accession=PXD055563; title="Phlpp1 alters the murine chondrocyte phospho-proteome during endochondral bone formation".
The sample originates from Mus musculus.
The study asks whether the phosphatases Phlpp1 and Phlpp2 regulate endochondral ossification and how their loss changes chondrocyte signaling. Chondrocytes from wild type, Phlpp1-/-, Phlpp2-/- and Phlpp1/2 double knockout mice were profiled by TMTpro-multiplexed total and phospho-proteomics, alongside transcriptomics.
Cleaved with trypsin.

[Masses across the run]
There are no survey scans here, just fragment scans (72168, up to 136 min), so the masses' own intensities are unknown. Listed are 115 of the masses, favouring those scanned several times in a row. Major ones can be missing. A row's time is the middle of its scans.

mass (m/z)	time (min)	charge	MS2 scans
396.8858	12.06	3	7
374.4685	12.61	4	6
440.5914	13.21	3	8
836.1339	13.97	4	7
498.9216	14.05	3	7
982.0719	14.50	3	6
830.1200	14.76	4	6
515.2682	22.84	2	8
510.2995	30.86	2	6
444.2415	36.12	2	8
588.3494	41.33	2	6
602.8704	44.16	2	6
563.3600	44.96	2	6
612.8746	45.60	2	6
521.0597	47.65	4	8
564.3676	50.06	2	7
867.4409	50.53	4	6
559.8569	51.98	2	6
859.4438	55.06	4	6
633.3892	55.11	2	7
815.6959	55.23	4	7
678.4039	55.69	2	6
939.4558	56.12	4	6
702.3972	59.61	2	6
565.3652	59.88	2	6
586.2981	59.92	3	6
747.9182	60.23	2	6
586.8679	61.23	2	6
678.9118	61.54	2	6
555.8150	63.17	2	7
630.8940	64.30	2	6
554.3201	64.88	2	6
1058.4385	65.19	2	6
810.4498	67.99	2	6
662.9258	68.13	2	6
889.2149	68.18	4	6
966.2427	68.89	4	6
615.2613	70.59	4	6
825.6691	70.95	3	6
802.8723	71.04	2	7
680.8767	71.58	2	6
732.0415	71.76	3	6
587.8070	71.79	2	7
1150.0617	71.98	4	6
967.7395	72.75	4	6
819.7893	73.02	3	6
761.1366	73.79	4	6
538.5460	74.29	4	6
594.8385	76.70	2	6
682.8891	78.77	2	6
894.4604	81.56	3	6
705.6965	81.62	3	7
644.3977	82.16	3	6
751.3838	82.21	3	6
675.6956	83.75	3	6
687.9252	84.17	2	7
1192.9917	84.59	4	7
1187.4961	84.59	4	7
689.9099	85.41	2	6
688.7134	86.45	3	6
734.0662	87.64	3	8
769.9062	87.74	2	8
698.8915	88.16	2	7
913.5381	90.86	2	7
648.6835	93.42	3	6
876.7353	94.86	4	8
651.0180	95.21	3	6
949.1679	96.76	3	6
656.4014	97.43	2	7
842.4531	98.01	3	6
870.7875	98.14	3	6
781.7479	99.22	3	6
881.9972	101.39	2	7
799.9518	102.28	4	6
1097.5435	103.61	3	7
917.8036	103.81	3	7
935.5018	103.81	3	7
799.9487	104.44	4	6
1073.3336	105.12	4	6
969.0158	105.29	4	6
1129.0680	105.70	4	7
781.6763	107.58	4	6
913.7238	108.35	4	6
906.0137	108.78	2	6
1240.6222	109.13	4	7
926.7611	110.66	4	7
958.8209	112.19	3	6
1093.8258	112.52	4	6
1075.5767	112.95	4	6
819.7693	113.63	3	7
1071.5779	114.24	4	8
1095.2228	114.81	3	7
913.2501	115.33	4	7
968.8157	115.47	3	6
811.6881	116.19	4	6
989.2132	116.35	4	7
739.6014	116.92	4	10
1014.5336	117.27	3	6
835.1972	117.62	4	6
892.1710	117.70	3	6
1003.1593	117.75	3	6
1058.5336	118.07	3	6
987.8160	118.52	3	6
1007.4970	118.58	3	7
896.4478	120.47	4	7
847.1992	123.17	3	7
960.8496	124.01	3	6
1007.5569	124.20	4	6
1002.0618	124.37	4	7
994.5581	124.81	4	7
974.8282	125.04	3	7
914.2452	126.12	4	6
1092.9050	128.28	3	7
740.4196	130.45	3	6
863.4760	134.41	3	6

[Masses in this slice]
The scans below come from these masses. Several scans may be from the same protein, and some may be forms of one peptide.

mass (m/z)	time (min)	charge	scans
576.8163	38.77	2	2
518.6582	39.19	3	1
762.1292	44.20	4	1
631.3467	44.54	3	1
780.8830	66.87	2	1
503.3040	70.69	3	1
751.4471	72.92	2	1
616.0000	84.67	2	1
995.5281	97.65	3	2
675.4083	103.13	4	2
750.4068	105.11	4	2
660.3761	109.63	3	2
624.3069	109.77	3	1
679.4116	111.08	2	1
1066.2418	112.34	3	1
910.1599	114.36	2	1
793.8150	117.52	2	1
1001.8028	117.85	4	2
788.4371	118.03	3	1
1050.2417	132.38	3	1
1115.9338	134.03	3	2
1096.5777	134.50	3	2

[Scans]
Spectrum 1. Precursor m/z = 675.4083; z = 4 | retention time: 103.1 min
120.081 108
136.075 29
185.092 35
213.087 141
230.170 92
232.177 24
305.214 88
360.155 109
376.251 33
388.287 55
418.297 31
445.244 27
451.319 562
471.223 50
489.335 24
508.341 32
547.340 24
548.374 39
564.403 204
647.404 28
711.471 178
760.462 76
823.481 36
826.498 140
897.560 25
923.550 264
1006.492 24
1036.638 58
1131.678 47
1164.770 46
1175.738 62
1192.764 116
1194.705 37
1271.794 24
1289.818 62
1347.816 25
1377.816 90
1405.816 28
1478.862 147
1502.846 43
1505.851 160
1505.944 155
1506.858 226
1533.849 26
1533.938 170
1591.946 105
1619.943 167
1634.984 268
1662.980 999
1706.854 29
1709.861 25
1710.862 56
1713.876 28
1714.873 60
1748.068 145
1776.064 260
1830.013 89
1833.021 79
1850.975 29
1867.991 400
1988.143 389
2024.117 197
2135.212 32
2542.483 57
Annotated peaks:
451.32: y1
564.40: y2
711.47: y3
826.50: y4
923.55: y5
1036.64: y6
1506.86: y10
760.46: b4
1192.76: b5
1289.82: b6
1533.94: b8
1662.98: b9
1776.06: b10
1988.14: b12
2135.21: b13
1175.74: b5-NH3
823.48: b9-NH3++
1164.77: a5
1505.94: a8
1634.98: a9
1748.07: a10
185.09: int. PD-CO
213.09: int. PD
360.16: int. PDF
471.22: int. PPFE
120.08: immonium F
305.21: tag ion
Suggested sequence: [TMTpro]-RGIEK[TMTpro]PPFELPDFIK[TMTpro]
Certainty: very high
Other possibilities: -
From: Splicing factor 3B subunit 2 (Sf3b2, Q3UJB0)

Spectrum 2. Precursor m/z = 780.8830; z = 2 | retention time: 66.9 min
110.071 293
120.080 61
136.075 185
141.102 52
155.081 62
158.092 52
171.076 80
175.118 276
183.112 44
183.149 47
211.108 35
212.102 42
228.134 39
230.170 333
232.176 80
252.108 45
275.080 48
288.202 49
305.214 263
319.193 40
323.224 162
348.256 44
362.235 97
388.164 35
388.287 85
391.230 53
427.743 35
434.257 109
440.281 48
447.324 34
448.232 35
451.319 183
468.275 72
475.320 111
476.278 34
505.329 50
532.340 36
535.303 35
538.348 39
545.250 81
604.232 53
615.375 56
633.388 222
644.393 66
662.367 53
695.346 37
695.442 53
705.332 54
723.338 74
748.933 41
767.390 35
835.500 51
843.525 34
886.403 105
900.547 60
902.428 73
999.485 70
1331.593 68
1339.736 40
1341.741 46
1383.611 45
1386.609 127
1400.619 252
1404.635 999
Annotated peaks:
175.12: y1
288.20: y2
448.23: y3
362.24: b1
476.28: b2
723.34: b4
886.40: b5
999.49: b6
158.09: y1-NH3
545.25: y4-NH3
705.33: b4-H2O
695.35: a4
136.08: immonium Y
305.21: tag ion
Suggested sequence: [TMTpro]-GNC[Carbamidomethyl]SYLNC[Carbamidomethyl]LR
Certainty: very high
Other possibilities: -
From: Zinc finger CCCH-type antiviral protein 1 (Zc3hav1, Q3UPF5)

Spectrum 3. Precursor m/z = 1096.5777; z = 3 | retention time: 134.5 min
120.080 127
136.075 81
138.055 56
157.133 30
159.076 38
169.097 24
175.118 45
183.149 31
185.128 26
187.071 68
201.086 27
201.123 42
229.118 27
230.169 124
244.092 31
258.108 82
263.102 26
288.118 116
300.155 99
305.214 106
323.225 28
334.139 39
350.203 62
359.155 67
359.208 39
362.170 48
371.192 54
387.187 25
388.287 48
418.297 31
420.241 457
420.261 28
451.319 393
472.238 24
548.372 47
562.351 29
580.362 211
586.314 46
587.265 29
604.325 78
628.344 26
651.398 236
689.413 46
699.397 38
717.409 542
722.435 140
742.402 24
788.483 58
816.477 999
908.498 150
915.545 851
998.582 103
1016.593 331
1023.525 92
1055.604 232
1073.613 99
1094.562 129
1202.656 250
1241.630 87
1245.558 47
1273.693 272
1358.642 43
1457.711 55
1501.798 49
Annotated peaks:
451.32: y1
580.36: y2
651.40: y3
722.44: y4
908.50: y6
1023.53: y7
1094.56: y8
1241.63: y9
420.24: b1
604.33: b3
717.41: b4
816.48: b5
915.55: b6
1016.59: b7
1073.61: b8
1202.66: b9
1273.69: b10
1501.80: b12
562.35: y2-H2O
586.31: b3-H2O
699.40: b4-H2O
998.58: b7-H2O
1055.60: b8-H2O
689.41: a4
788.48: a5
157.13: int. AL-CO
159.08: int. TG
185.13: int. AL
187.07: int. GE
201.09: int. EA
201.12: int. SL
229.12: int. LD
244.09: int. ADG
258.11: int. GEA
263.10: int. FD
288.12: int. TGE
300.16: int. ALD
334.14: int. FAD
359.16: int. TGEA
362.17: int. FDV
371.19: int. GEAL
387.19: int. VTGE
120.08: immonium F
305.21: tag ion
Suggested sequence: [TMTpro]-DPSLVVTGEALDALFDVFADGEAAEK[TMTpro]
Certainty: very high
Other possibilities: -
From: HEAT repeat-containing protein 3 (Heatr3, Q8BQM4)

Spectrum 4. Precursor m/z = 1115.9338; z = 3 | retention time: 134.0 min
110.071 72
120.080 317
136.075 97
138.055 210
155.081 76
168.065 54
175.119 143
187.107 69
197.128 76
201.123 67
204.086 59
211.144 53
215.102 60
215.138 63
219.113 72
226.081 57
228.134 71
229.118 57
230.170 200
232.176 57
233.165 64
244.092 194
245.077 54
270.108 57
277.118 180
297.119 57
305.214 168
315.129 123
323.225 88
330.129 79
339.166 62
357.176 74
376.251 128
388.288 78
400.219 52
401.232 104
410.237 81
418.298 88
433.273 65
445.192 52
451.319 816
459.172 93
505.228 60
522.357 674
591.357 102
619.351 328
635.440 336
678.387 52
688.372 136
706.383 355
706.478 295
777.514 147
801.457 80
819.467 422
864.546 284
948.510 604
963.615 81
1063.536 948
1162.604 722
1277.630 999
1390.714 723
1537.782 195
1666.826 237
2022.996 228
Annotated peaks:
451.32: y1
522.36: y2
635.44: y3
706.48: y4
777.51: y5
864.55: y6
963.62: y7
376.25: b1
433.27: b2
619.35: b3
706.38: b4
819.47: b5
948.51: b6
1063.54: b7
1162.60: b8
1277.63: b9
1390.71: b10
1537.78: b11
1666.83: b12
2023.00: b15
688.37: b4-H2O
801.46: b5-H2O
591.36: a3
678.39: a4
187.11: int. VS
201.12: int. SL
215.10: int. DV
219.11: int. AF
226.08: int. NE-H2O
228.13: int. IN
229.12: int. DL
244.09: int. NE
245.08: int. ED
277.12: int. FE
297.12: int. NEA-H2O
315.13: int. NEA
330.13: int. DVD
339.17: int. EIN-H2O
357.18: int. EIN
445.19: int. SLED
459.17: int. EDVD
505.23: int. DLFE
120.08: immonium F
305.21: tag ion
Suggested sequence: [TMTpro]-AGWSLEDVDLFEINEAFAAVSAAIAK[TMTpro]
Certainty: very high
Other possibilities: -
From: Acetyl-CoA acetyltransferase, cytosolic (Acat2, Q8CAY6)

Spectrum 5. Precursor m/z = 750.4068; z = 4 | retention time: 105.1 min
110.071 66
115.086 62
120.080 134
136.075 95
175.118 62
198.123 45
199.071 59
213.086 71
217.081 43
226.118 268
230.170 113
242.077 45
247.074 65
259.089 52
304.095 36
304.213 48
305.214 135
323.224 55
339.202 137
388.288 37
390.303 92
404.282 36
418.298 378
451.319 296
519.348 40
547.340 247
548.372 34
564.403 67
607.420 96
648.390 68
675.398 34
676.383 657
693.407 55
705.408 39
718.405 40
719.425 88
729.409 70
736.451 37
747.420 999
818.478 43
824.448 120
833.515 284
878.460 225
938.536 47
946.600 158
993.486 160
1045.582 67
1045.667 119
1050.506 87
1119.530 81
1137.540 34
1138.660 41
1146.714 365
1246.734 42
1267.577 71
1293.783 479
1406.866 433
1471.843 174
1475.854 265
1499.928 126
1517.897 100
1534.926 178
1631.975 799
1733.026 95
Annotated peaks:
175.12: y1
607.42: y2
304.21: y2++
833.52: y4
946.60: y5
1045.67: y6
1146.71: y7
1293.78: y8
1406.87: y9
1534.93: y10
1631.98: y11
1733.03: y12
418.30: b1
547.34: b2
676.38: b3
747.42: b4
878.46: b5
993.49: b6
1050.51: b7
1137.54: b8
1517.90: y10-NH3
729.41: b4-H2O
1119.53: b8-H2O
390.30: a1
519.35: a2
648.39: a3
719.43: a4
198.12: int. PQ-CO
199.07: int. SE-H2O
217.08: int. SE
226.12: int. PQ
247.07: int. MD
304.10: int. MDG
339.20: int. PQL
120.08: immonium F
305.21: tag ion
Suggested sequence: [TMTpro]-IEEAMDGSETPQLFTVLPEK[TMTpro]R
Certainty: very high
Other possibilities: -
From: Splicing factor 3B subunit 2 (Sf3b2, Q3UJB0)

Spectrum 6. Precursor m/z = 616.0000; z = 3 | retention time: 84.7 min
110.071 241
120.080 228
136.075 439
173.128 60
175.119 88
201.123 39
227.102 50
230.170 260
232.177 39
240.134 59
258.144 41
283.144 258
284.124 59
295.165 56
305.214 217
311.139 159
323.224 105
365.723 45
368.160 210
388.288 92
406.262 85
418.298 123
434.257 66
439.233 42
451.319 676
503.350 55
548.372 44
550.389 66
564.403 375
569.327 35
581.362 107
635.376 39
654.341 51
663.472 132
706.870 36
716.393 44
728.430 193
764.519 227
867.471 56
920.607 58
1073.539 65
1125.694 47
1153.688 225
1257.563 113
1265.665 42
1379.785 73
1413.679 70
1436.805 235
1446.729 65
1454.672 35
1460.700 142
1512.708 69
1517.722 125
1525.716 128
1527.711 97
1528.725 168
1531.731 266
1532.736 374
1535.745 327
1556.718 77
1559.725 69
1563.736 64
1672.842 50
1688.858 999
Annotated peaks: no assignments
Suggested sequence: unassigned

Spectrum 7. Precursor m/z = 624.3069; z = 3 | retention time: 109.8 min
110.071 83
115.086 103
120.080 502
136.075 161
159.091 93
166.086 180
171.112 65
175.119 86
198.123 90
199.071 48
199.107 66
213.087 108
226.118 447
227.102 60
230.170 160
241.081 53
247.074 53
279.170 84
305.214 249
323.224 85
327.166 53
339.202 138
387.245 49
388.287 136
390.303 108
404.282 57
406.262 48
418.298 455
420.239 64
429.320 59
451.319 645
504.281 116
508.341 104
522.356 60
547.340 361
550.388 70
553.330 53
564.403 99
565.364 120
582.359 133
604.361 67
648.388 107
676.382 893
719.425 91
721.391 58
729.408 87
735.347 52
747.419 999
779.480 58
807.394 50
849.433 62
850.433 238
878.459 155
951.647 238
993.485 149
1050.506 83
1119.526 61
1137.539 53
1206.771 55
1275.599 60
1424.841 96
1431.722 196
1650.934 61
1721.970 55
Relative to scan 5, this peptide measures about 1127.70 Da lighter. The peaks in common include scan 5's b1, b2, b3, b4, b5, b6, b7 and b8. Moved by the same mass: scan 5's y8 to 166.09 (y1 here), y9 to 279.17 (y2 here), y11 to 504.28 (y4 here).
Annotated peaks:
166.09: y1
279.17: y2
504.28: y4
418.30: b1
547.34: b2
676.38: b3
747.42: b4
878.46: b5
993.49: b6
1050.51: b7
1137.54: b8
729.41: b4-H2O
1119.53: b8-H2O
390.30: a1
648.39: a3
719.43: a4
171.11: int. TP-CO
198.12: int. PQ-CO
199.11: int. TP
226.12: int. PQ
247.07: int. MD
327.17: int. TPQ
339.20: int. PQL
120.08: immonium F
305.21: tag ion
Suggested sequence: [TMTpro]-IEEAMDGSETPQLF
Certainty: very high
Other possibilities: -
From: Splicing factor 3B subunit 2 (Sf3b2, Q3UJB0)

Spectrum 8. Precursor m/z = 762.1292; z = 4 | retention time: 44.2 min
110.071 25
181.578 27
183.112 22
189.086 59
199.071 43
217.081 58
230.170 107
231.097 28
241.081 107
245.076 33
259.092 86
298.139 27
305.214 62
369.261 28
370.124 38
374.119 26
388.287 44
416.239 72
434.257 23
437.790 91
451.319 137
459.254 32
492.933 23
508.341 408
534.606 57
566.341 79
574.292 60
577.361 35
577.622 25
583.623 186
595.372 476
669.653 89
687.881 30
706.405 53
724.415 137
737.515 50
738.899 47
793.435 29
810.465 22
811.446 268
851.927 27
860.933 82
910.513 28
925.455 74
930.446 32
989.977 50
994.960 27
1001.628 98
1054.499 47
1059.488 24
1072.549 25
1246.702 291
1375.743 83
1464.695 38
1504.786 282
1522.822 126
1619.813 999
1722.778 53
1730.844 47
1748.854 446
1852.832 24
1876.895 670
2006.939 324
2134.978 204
Annotated peaks:
451.32: y1
508.34: y2
595.37: y3
724.42: y4
811.45: y5
910.51: y6
737.52: b1
369.26: b1++
437.79: b2++
566.34: b4++
1246.70: b5
416.24: b5+++
1375.74: b6
459.25: b6+++
1504.79: b7
1619.81: b8
1748.85: b9
583.62: b9+++
2006.94: b11
669.65: b11+++
577.36: y3-H2O
706.41: y4-H2O
793.44: y5-H2O
1730.84: b9-H2O
930.45: b10-H2O++
994.96: b11-H2O++
1059.49: b12-H2O++
189.09: int. SE-CO
199.07: int. SE-H2O
217.08: int. SE
231.10: int. EE-CO
241.08: int. EE-H2O
245.08: int. ED
259.09: int. EE
374.12: int. EDE
110.07: immonium H
305.21: tag ion
Suggested sequence: [TMTpro]-K[TMTpro]HQEDEEDEEEEVSESGK[TMTpro]
Certainty: very high
Other possibilities: -
From: Pre-mRNA-splicing factor ATP-dependent RNA helicase DHX16 (Dhx16, Q921Y1)

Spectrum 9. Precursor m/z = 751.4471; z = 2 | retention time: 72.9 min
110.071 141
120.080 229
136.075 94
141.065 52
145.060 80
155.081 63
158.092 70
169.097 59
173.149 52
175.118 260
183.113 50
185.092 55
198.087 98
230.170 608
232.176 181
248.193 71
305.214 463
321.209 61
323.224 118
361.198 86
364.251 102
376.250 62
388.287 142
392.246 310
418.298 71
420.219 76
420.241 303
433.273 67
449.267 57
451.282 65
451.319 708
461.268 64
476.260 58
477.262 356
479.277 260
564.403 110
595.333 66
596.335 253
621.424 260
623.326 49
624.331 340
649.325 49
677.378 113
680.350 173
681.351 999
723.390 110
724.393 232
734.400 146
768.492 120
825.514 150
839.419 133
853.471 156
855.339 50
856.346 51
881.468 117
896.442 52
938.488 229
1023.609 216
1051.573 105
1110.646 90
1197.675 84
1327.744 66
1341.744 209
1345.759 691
Annotated peaks:
451.32: y1
564.40: y2
621.42: y3
768.49: y4
825.51: y5
1023.61: y7
1110.65: y8
392.25: b1
479.28: b2
677.38: b4
734.40: b5
881.47: b6
938.49: b7
1051.57: b8
461.27: b2-H2O
364.25: a1
451.28: a2
853.47: a6
120.08: immonium F
305.21: tag ion
Suggested sequence: [TMTpro]-SSPTGFGIK[TMTpro]
Certainty: very high
Other possibilities: -
From: Zinc finger CCCH-type antiviral protein 1 (Zc3hav1, Q3UPF5)

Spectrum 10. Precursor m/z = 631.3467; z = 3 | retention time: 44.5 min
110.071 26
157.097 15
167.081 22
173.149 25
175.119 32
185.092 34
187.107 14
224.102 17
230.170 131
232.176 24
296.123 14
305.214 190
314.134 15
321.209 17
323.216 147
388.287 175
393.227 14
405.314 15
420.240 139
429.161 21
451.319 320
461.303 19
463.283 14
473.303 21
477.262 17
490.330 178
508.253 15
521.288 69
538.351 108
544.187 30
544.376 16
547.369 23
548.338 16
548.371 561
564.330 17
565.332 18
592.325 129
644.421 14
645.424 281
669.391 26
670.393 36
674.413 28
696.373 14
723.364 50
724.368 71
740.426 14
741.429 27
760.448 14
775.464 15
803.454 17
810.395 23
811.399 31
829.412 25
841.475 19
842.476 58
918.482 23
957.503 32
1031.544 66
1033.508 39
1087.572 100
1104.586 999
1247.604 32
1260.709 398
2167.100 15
Annotated peaks: no assignments
Suggested sequence: unknown

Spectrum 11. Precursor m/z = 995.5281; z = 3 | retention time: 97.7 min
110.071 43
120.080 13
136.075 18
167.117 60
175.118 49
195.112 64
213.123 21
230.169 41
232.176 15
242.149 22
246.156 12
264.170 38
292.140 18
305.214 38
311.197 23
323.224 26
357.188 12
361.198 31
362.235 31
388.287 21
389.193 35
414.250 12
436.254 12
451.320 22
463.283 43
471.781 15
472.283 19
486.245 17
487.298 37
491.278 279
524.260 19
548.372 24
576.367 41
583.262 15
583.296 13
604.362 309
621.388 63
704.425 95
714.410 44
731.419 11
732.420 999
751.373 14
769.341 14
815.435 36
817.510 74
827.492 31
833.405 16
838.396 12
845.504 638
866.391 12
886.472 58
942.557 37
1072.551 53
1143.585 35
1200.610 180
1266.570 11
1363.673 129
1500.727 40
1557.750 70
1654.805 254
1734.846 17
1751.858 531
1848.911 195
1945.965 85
Annotated peaks:
175.12: y1
246.16: y2
487.30: y4
815.44: y7
886.47: y8
1072.55: y9
1143.59: y10
1200.61: y11
1363.67: y12
1500.73: y13
1557.75: y14
1654.81: y15
1751.86: y16
1848.91: y17
1945.97: y18
362.24: b1
491.28: b2
604.36: b3
732.42: b4
845.50: b5
942.56: b6
357.19: y3-NH3
1734.85: y16-NH3
714.41: b4-H2O
827.49: b5-H2O
463.28: a2
576.37: a3
704.43: a4
817.51: a5
167.12: int. PP-CO
195.11: int. PP
242.15: int. LQ
292.14: int. PGH
389.19: int. PPGH
436.25: int. QLPP
486.25: int. PPPGH
583.26: int. PGHYGA
583.30: int. PPPPGH
110.07: immonium H
136.08: immonium Y
305.21: tag ion
Suggested sequence: [TMTpro]-GELQLPPPPPPGHYGAWAAQELQAR
Certainty: very high
Other possibilities: -
From: Splicing factor 3B subunit 2 (Sf3b2, Q3UJB0)

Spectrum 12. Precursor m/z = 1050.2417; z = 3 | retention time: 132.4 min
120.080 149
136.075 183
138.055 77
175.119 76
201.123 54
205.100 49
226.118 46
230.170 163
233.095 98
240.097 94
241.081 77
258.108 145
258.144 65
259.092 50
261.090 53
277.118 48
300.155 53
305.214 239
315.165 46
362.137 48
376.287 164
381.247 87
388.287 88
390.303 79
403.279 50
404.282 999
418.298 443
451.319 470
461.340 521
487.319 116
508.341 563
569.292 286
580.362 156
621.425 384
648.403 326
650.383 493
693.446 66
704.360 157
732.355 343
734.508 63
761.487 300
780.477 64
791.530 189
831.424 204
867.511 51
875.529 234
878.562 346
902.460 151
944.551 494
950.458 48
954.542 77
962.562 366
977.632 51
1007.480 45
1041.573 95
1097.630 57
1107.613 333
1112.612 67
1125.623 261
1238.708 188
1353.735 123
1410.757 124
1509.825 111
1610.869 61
Annotated peaks:
451.32: y1
508.34: y2
621.43: y3
734.51: y4
791.53: y5
878.56: y6
977.63: y7
404.28: b1
648.40: b3
761.49: b4
875.53: b5
962.56: b6
1125.62: b7
1238.71: b8
1353.74: b9
1410.76: b10
1509.83: b11
1610.87: b12
944.55: b6-H2O
1107.61: b7-H2O
376.29: a1
1097.63: a7
201.12: int. VT
205.10: int. TM-CO
233.10: int. TM
241.08: int. EE-H2O
258.14: int. GVT
259.09: int. EE
261.09: int. ME
315.17: int. LNS
362.14: int. TME
120.08: immonium F
136.08: immonium Y
305.21: tag ion
Suggested sequence: [TMTpro]-VPFLNSYIDGVTMEEATVSGILGK[TMTpro]
Certainty: very high
Other possibilities: -
From: Zinc finger CCCH-type antiviral protein 1 (Zc3hav1, Q3UPF5)

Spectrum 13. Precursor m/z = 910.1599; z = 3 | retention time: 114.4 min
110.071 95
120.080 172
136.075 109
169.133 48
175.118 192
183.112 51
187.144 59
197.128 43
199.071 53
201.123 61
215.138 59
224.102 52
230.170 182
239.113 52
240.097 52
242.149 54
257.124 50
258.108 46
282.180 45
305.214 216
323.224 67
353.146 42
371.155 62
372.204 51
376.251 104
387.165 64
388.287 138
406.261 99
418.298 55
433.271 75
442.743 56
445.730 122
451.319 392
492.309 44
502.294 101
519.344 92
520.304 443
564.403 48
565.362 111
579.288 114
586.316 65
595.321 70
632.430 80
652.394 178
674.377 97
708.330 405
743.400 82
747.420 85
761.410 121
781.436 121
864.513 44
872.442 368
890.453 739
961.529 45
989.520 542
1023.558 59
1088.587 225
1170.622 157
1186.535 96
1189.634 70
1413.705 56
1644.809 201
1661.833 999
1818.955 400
Annotated peaks:
451.32: y1
565.36: y2
652.39: y3
781.44: y4
1023.56: y6
1170.62: y7
376.25: b1
433.27: b2
520.30: b3
674.38: b5
761.41: b6
890.45: b7
989.52: b8
1088.59: b9
1189.63: b10
502.29: b3-H2O
743.40: b6-H2O
872.44: b7-H2O
492.31: a3
961.53: a8
183.11: int. VT-H2O
187.14: int. TL-CO
197.13: int. TL-H2O
201.12: int. VT
215.14: int. TL
242.15: int. LQ
257.12: int. QQ
371.16: int. PGSE
120.08: immonium F
305.21: tag ion
Suggested sequence: [TMTpro]-AGSPGSEVVTLQQFLEESNK[TMTpro]
Certainty: very high
Other possibilities: -
From: Girdin (Ccdc88a, Q5SNZ0)
Probably co-isolated: [TMTpro]-TIISYIDEQFER, 2+, precursor 909.48. Ions: y1 175.12, b2 519.34, y4 579.29, b3 632.43, y5 708.33, y9 1186.54

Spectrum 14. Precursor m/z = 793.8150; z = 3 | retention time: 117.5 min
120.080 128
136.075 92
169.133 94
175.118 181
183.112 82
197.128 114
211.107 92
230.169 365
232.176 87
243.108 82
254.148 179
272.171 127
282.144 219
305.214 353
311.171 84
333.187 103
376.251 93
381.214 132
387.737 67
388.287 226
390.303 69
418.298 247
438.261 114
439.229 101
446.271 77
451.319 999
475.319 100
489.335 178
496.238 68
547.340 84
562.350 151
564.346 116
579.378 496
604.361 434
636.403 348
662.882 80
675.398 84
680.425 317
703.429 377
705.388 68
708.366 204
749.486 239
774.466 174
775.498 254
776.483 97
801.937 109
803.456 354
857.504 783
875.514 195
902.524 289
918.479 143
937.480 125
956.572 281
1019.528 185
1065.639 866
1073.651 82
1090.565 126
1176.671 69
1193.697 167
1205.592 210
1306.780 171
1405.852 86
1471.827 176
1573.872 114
Annotated peaks:
175.12: y1
272.17: y2
1065.64: y10
1193.70: y11
1306.78: y12
1405.85: y13
376.25: b1
475.32: b2
604.36: b3
703.43: b4
774.47: b5
875.51: b6
1073.65: b8
1176.67: y11-NH3
857.50: b6-H2O
956.57: b7-H2O
305.21: tag ion
Suggested sequence: [TMTpro]-AVEVATVVIQPTALQLAVPR
Certainty: very high
Other possibilities: -
From: Prostaglandin F2 receptor negative regulator (Ptgfrn, Q9WV91)

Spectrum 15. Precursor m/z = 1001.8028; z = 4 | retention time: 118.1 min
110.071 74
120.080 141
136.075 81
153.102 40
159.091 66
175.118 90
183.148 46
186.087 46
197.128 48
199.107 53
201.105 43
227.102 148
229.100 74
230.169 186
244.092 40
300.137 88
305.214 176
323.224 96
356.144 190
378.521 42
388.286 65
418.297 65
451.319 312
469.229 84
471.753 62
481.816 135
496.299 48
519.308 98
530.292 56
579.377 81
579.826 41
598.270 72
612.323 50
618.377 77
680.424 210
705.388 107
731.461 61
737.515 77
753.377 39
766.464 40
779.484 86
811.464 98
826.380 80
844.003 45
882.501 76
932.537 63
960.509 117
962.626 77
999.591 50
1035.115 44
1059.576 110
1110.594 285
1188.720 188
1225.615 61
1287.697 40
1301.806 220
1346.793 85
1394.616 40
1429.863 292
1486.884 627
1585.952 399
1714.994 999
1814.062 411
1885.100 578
Annotated peaks:
451.32: y1
579.38: y2
680.42: y3
811.46: y4
882.50: y5
1110.59: y7
1225.62: y8
737.52: b1
962.63: b4
481.82: b4++
1188.72: b6
1301.81: b7
1429.86: b8
1486.88: b9
1585.95: b10
1714.99: b11
1814.06: b12
1885.10: b13
999.59: b14++
1035.12: b15++
186.09: int. QG
199.11: int. PE-CO
201.11: int. PM-CO
227.10: int. PE
229.10: int. PM
300.14: int. PMA
356.14: int. PEE
469.23: int. PEEL
598.27: int. PEELE
305.21: tag ion
Suggested sequence: [TMTpro]-K[TMTpro]GPAPELQGVEVALAPEELELDPMAMTQK[TMTpro]
Certainty: very high
Other possibilities: -
From: Splicing factor 3B subunit 2 (Sf3b2, Q3UJB0)

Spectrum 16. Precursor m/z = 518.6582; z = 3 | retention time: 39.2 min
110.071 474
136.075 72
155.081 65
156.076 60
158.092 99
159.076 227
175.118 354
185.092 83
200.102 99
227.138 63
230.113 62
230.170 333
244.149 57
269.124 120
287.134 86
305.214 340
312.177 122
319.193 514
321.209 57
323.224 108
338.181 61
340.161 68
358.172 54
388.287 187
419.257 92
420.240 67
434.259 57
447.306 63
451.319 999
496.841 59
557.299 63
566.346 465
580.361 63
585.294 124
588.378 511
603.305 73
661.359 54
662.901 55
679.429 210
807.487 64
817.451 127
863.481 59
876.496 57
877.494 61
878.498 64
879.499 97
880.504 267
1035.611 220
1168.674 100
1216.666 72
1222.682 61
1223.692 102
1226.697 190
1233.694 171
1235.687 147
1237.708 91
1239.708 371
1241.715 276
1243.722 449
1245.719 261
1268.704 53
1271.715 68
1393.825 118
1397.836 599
Annotated peaks:
175.12: y1
661.36: y6
817.45: y8
447.31: b3++
496.84: b4++
158.09: y1-NH3
305.21: tag ion
Suggested sequence: [TMTpro]-K[TMTpro]GVVTTGQR
Certainty: high
Other possibilities: -
From: Prostaglandin F2 receptor negative regulator (Ptgfrn, Q9WV91)

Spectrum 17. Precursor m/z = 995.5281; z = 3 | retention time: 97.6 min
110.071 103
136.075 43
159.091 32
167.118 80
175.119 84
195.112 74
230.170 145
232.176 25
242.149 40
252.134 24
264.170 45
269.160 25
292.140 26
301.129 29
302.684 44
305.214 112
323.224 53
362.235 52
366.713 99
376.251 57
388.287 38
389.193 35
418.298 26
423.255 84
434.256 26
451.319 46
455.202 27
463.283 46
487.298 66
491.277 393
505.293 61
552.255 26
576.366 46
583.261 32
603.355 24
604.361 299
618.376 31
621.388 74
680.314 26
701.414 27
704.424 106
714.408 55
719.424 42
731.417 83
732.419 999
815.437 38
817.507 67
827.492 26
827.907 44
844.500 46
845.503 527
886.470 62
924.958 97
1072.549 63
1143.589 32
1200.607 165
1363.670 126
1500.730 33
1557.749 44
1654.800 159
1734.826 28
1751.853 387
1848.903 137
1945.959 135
The same precursor as scan 11 and at about the same time. Recurring here: that scan's y11, y12, y13, y14, y15, y16, y17 and y18.
Annotated peaks:
175.12: y1
487.30: y4
815.44: y7
886.47: y8
1072.55: y9
1143.59: y10
1200.61: y11
1363.67: y12
1500.73: y13
1557.75: y14
1654.80: y15
827.91: y15++
1751.85: y16
1848.90: y17
924.96: y17++
1945.96: y18
362.24: b1
491.28: b2
604.36: b3
732.42: b4
845.50: b5
1734.83: y16-NH3
714.41: b4-H2O
827.49: b5-H2O
463.28: a2
576.37: a3
704.42: a4
817.51: a5
167.12: int. PP-CO
195.11: int. PP
242.15: int. LQ
252.13: int. PPG
292.14: int. PGH
301.13: int. HY
389.19: int. PPGH
455.20: int. PGHY
552.26: int. PPGHY
583.26: int. PGHYGA
110.07: immonium H
136.08: immonium Y
159.09: immonium W
305.21: tag ion
Suggested sequence: [TMTpro]-GELQLPPPPPPGHYGAWAAQELQAR
Certainty: very high
Other possibilities: -
From: Splicing factor 3B subunit 2 (Sf3b2, Q3UJB0)

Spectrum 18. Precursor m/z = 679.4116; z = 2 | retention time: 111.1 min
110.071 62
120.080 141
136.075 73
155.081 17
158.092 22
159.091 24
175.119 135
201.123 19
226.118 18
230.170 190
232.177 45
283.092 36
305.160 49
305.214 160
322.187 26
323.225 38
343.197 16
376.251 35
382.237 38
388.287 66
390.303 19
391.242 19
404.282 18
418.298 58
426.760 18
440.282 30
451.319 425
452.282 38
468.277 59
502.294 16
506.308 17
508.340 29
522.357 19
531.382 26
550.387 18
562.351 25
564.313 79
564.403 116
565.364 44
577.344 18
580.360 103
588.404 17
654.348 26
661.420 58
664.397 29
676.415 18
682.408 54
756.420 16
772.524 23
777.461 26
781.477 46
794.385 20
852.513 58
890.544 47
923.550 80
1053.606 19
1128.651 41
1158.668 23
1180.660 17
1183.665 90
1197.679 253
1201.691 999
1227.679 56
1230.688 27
Annotated peaks:
175.12: y1
322.19: y2
506.31: y4
577.34: y5
676.42: y6
777.46: y7
890.54: y8
468.28: b1
682.41: b3
781.48: b4
852.51: b5
923.55: b6
158.09: y1-NH3
305.16: y2-NH3
664.40: b3-H2O
440.28: a1
343.20: int. TVAA
120.08: immonium F
136.08: immonium Y
305.21: tag ion
Suggested sequence: [TMTpro]-YLTVAAIFR
Certainty: very high
Other possibilities: -
From: Tubulin beta-2A chain (Tubb2a, Q7TMM9) (or a close relative)

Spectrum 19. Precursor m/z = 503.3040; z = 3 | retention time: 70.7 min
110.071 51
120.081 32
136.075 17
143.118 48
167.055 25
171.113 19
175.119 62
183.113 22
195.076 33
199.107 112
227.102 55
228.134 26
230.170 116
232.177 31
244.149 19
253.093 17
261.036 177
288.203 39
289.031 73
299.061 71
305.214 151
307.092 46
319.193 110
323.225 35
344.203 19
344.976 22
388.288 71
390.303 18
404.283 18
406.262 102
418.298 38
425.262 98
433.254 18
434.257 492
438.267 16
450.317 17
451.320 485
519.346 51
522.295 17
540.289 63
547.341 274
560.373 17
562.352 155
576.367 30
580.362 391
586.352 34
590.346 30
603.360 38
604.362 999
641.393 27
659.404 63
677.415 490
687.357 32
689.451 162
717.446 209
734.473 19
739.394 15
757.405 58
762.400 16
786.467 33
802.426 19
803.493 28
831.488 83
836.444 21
Annotated peaks:
451.32: y1
580.36: y2
677.42: y3
434.26: b1
547.34: b2
604.36: b3
717.45: b4
831.49: b5
562.35: y2-H2O
659.40: y3-H2O
586.35: b3-H2O
406.26: a1
519.35: a2
576.37: a3
689.45: a4
803.49: a5
143.12: int. LG-CO
171.11: int. LG
199.11: int. PE-CO
227.10: int. PE
228.13: int. LN
305.21: tag ion
Suggested sequence: [TMTpro]-ELGLNPEK[TMTpro]
Certainty: very high
Other possibilities: -
From: Acetyl-CoA acetyltransferase, cytosolic (Acat2, Q8CAY6)

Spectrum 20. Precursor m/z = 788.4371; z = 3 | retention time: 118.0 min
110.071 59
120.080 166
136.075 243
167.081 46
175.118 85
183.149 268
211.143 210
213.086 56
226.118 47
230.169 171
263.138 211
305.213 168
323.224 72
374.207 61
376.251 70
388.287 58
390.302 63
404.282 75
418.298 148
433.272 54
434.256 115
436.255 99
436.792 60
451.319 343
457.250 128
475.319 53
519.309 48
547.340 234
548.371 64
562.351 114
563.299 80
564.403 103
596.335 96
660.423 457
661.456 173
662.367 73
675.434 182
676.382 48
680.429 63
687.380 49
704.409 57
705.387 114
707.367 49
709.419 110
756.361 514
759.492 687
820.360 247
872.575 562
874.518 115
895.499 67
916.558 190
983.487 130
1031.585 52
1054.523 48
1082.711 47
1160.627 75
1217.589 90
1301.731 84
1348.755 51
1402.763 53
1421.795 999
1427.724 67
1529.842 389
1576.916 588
Annotated peaks:
175.12: y1
820.36: y7
434.26: b1
547.34: b2
660.42: b3
759.49: b4
872.58: b5
1082.71: b7
457.25: y4-CH4SO
756.36: y7-CH4SO
983.49: y9-CH4SO
1054.52: y10-CH4SO
1217.59: y11-CH4SO
1427.72: y13-CH4SO
374.21: int. PIY
136.08: immonium Y
305.21: tag ion
Suggested sequence: [TMTpro]-ELLVLPIYANLPSDM[Oxidation]QAR
Certainty: high
Other possibilities: -
From: Pre-mRNA-splicing factor ATP-dependent RNA helicase DHX16 (Dhx16, Q921Y1)

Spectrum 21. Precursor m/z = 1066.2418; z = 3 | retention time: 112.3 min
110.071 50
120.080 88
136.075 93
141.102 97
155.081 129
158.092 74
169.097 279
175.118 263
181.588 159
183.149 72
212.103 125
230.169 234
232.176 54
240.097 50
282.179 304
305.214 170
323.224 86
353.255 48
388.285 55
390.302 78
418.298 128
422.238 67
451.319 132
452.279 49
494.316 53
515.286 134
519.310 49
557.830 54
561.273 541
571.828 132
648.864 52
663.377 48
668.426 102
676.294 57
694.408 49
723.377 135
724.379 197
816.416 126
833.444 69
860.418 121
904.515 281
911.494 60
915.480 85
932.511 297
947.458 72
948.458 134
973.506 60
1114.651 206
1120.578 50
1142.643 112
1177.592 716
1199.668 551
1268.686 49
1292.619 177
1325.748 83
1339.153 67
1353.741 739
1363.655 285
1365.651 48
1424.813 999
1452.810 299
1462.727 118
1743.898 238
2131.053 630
Annotated peaks:
175.12: y1
561.27: y5
676.29: y6
860.42: y8
973.51: y9
1120.58: y10
1177.59: y11
1292.62: y12
1363.66: y13
1462.73: y14
1743.90: y17
833.44: b5
932.51: b6
515.29: b7++
1142.64: b8
571.83: b8++
1199.67: b9
648.86: b10++
1353.74: b11
1452.81: b12
158.09: y1-NH3
816.42: b5-NH3
915.48: b6-NH3
904.52: a6
1114.65: a8
1325.75: a11
1424.81: a12
141.10: int. PA-CO
155.08: int. GP
169.10: int. PA
212.10: int. GPG
282.18: int. PAL
422.24: int. PLGPG
120.08: immonium F
305.21: tag ion
Suggested sequence: [TMTpro]-DRGEAVPLGPGVPALVAN[Deamidated]GFLALDASNNR as its M+1 isotope
Certainty: high
Other possibilities: -
From: Uncharacterized protein KIAA2013 (Kiaa2013, Q91X21)

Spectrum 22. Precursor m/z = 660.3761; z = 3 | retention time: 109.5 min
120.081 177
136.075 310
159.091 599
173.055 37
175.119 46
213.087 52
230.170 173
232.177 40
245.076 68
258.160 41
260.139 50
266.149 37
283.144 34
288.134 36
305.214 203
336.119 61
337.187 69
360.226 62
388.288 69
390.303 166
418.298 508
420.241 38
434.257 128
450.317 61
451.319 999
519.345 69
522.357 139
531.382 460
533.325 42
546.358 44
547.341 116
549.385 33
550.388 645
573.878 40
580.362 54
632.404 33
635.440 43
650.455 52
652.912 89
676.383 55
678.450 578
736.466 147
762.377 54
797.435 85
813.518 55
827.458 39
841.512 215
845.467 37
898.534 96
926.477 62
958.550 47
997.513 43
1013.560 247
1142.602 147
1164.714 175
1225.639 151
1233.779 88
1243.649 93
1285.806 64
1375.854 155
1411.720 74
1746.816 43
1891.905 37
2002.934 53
Annotated peaks:
451.32: y1
550.39: y2
736.47: y3
418.30: b1
531.38: b2
678.45: b3
841.51: b4
898.53: b5
1013.56: b6
1142.60: b7
1243.65: b8
360.23: y3-NH3++
1225.64: b8-H2O
1411.72: b9-H2O
390.30: a1
650.46: a3
813.52: a4
173.06: int. GD
245.08: int. DE
260.14: int. TW-CO
288.13: int. TW
336.12: int. YGD
120.08: immonium F
136.08: immonium Y
159.09: immonium W
305.21: tag ion
Suggested sequence: [TMTpro]-IIFYGDETWVK[TMTpro]
Certainty: very high
Other possibilities: -
From: Phosphatidylinositol glycan anchor biosynthesis, class G (Pigg, D3Z3Y1)

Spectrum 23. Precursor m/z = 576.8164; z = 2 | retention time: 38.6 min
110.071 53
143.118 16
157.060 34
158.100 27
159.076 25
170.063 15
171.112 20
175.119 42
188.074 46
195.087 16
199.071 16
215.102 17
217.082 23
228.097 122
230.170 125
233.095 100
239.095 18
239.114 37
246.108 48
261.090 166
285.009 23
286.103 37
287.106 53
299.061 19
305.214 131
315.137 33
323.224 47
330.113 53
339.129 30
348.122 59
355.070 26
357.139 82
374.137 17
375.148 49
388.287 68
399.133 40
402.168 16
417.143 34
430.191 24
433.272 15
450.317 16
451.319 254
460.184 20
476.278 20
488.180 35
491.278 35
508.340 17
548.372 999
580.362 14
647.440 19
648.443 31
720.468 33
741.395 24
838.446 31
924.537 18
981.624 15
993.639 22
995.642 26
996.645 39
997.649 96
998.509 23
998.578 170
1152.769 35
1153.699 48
Annotated peaks:
451.32: y1
548.37: y2
647.44: y3
261.09: b2
348.12: b3
330.11: b3-H2O
417.14: b4-H2O
488.18: b5-H2O
233.10: a2
143.12: int. AV-CO
159.08: int. SA
171.11: int. AV
199.07: int. ES-H2O
217.08: int. ES
228.10: int. SSA-H2O
246.11: int. SSA
375.15: int. ESSA
305.21: tag ion
Suggested sequence: MESSAVPK[TMTpro]
Certainty: high
Other possibilities: -
From: Splicing factor 3B subunit 2 (Sf3b2, Q3UJB0)

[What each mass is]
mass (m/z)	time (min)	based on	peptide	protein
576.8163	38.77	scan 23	MESSAVPK[TMTpro]	Sf3b2
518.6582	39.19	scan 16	[TMTpro]-K[TMTpro]GVVTTGQR	Ptgfrn
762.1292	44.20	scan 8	[TMTpro]-K[TMTpro]HQEDEEDEEEEVSESGK[TMTpro]	Dhx16
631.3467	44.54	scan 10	not assigned	-
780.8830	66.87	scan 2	[TMTpro]-GNC[Carbamidomethyl]SYLNC[Carbamidomethyl]LR	Zc3hav1
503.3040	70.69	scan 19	[TMTpro]-ELGLNPEK[TMTpro]	Acat2
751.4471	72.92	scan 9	[TMTpro]-SSPTGFGIK[TMTpro]	Zc3hav1
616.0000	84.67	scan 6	not assigned	-
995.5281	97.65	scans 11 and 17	[TMTpro]-GELQLPPPPPPGHYGAWAAQELQAR	Sf3b2
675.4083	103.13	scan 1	[TMTpro]-RGIEK[TMTpro]PPFELPDFIK[TMTpro]	Sf3b2
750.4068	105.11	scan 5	[TMTpro]-IEEAMDGSETPQLFTVLPEK[TMTpro]R	Sf3b2
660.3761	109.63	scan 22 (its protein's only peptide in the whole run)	[TMTpro]-IIFYGDETWVK[TMTpro]	Pigg (rests on one peptide)
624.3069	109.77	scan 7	[TMTpro]-IEEAMDGSETPQLF	Sf3b2
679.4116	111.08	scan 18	[TMTpro]-YLTVAAIFR	Tubb2a (or a close relative)
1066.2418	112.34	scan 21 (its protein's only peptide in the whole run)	[TMTpro]-DRGEAVPLGPGVPALVAN[Deamidated]GFLALDASNNR as its M+1 isotope	Kiaa2013 (rests on one peptide)
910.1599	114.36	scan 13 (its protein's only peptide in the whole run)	[TMTpro]-AGSPGSEVVTLQQFLEESNK[TMTpro]	Ccdc88a (rests on one peptide)
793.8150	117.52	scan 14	[TMTpro]-AVEVATVVIQPTALQLAVPR	Ptgfrn
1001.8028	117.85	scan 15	[TMTpro]-K[TMTpro]GPAPELQGVEVALAPEELELDPMAMTQK[TMTpro]	Sf3b2
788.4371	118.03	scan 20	[TMTpro]-ELLVLPIYANLPSDM[Oxidation]QAR	Dhx16
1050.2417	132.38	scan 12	[TMTpro]-VPFLNSYIDGVTMEEATVSGILGK[TMTpro]	Zc3hav1
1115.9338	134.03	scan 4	[TMTpro]-AGWSLEDVDLFEINEAFAAVSAAIAK[TMTpro]	Acat2
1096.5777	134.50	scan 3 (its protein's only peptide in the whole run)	[TMTpro]-DPSLVVTGEALDALFDVFADGEAAEK[TMTpro]	Heatr3 (rests on one peptide)

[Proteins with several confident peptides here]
- Scans 1, 5, 7, 11, 15, 17 and 23: 6 peptides of Splicing factor 3B subunit 2 (Sf3b2, Q3UJB0). These scans cover residues 11-35, 396-403, 498-512, 754-774 and 798-826 of its 878 residues.
- Scans 2, 9 and 12: 3 peptides of Zinc finger CCCH-type antiviral protein 1 (Zc3hav1, Q3UPF5). These scans cover residues 180-189, 389-412 and 489-497 of its 946 residues.
- Scans 4 and 19: 2 peptides of Acetyl-CoA acetyltransferase, cytosolic (Acat2, Q8CAY6). These scans cover residues 308-341 of its 397 residues.
- Scans 8 and 20: 2 peptides of Pre-mRNA-splicing factor ATP-dependent RNA helicase DHX16 (Dhx16, Q921Y1). These scans cover residues 130-147 and 644-661 of its 1044 residues.
- Scans 14 and 16: 2 peptides of Prostaglandin F2 receptor negative regulator (Ptgfrn, Q9WV91). These scans cover residues 266-285 and 752-760 of its 879 residues.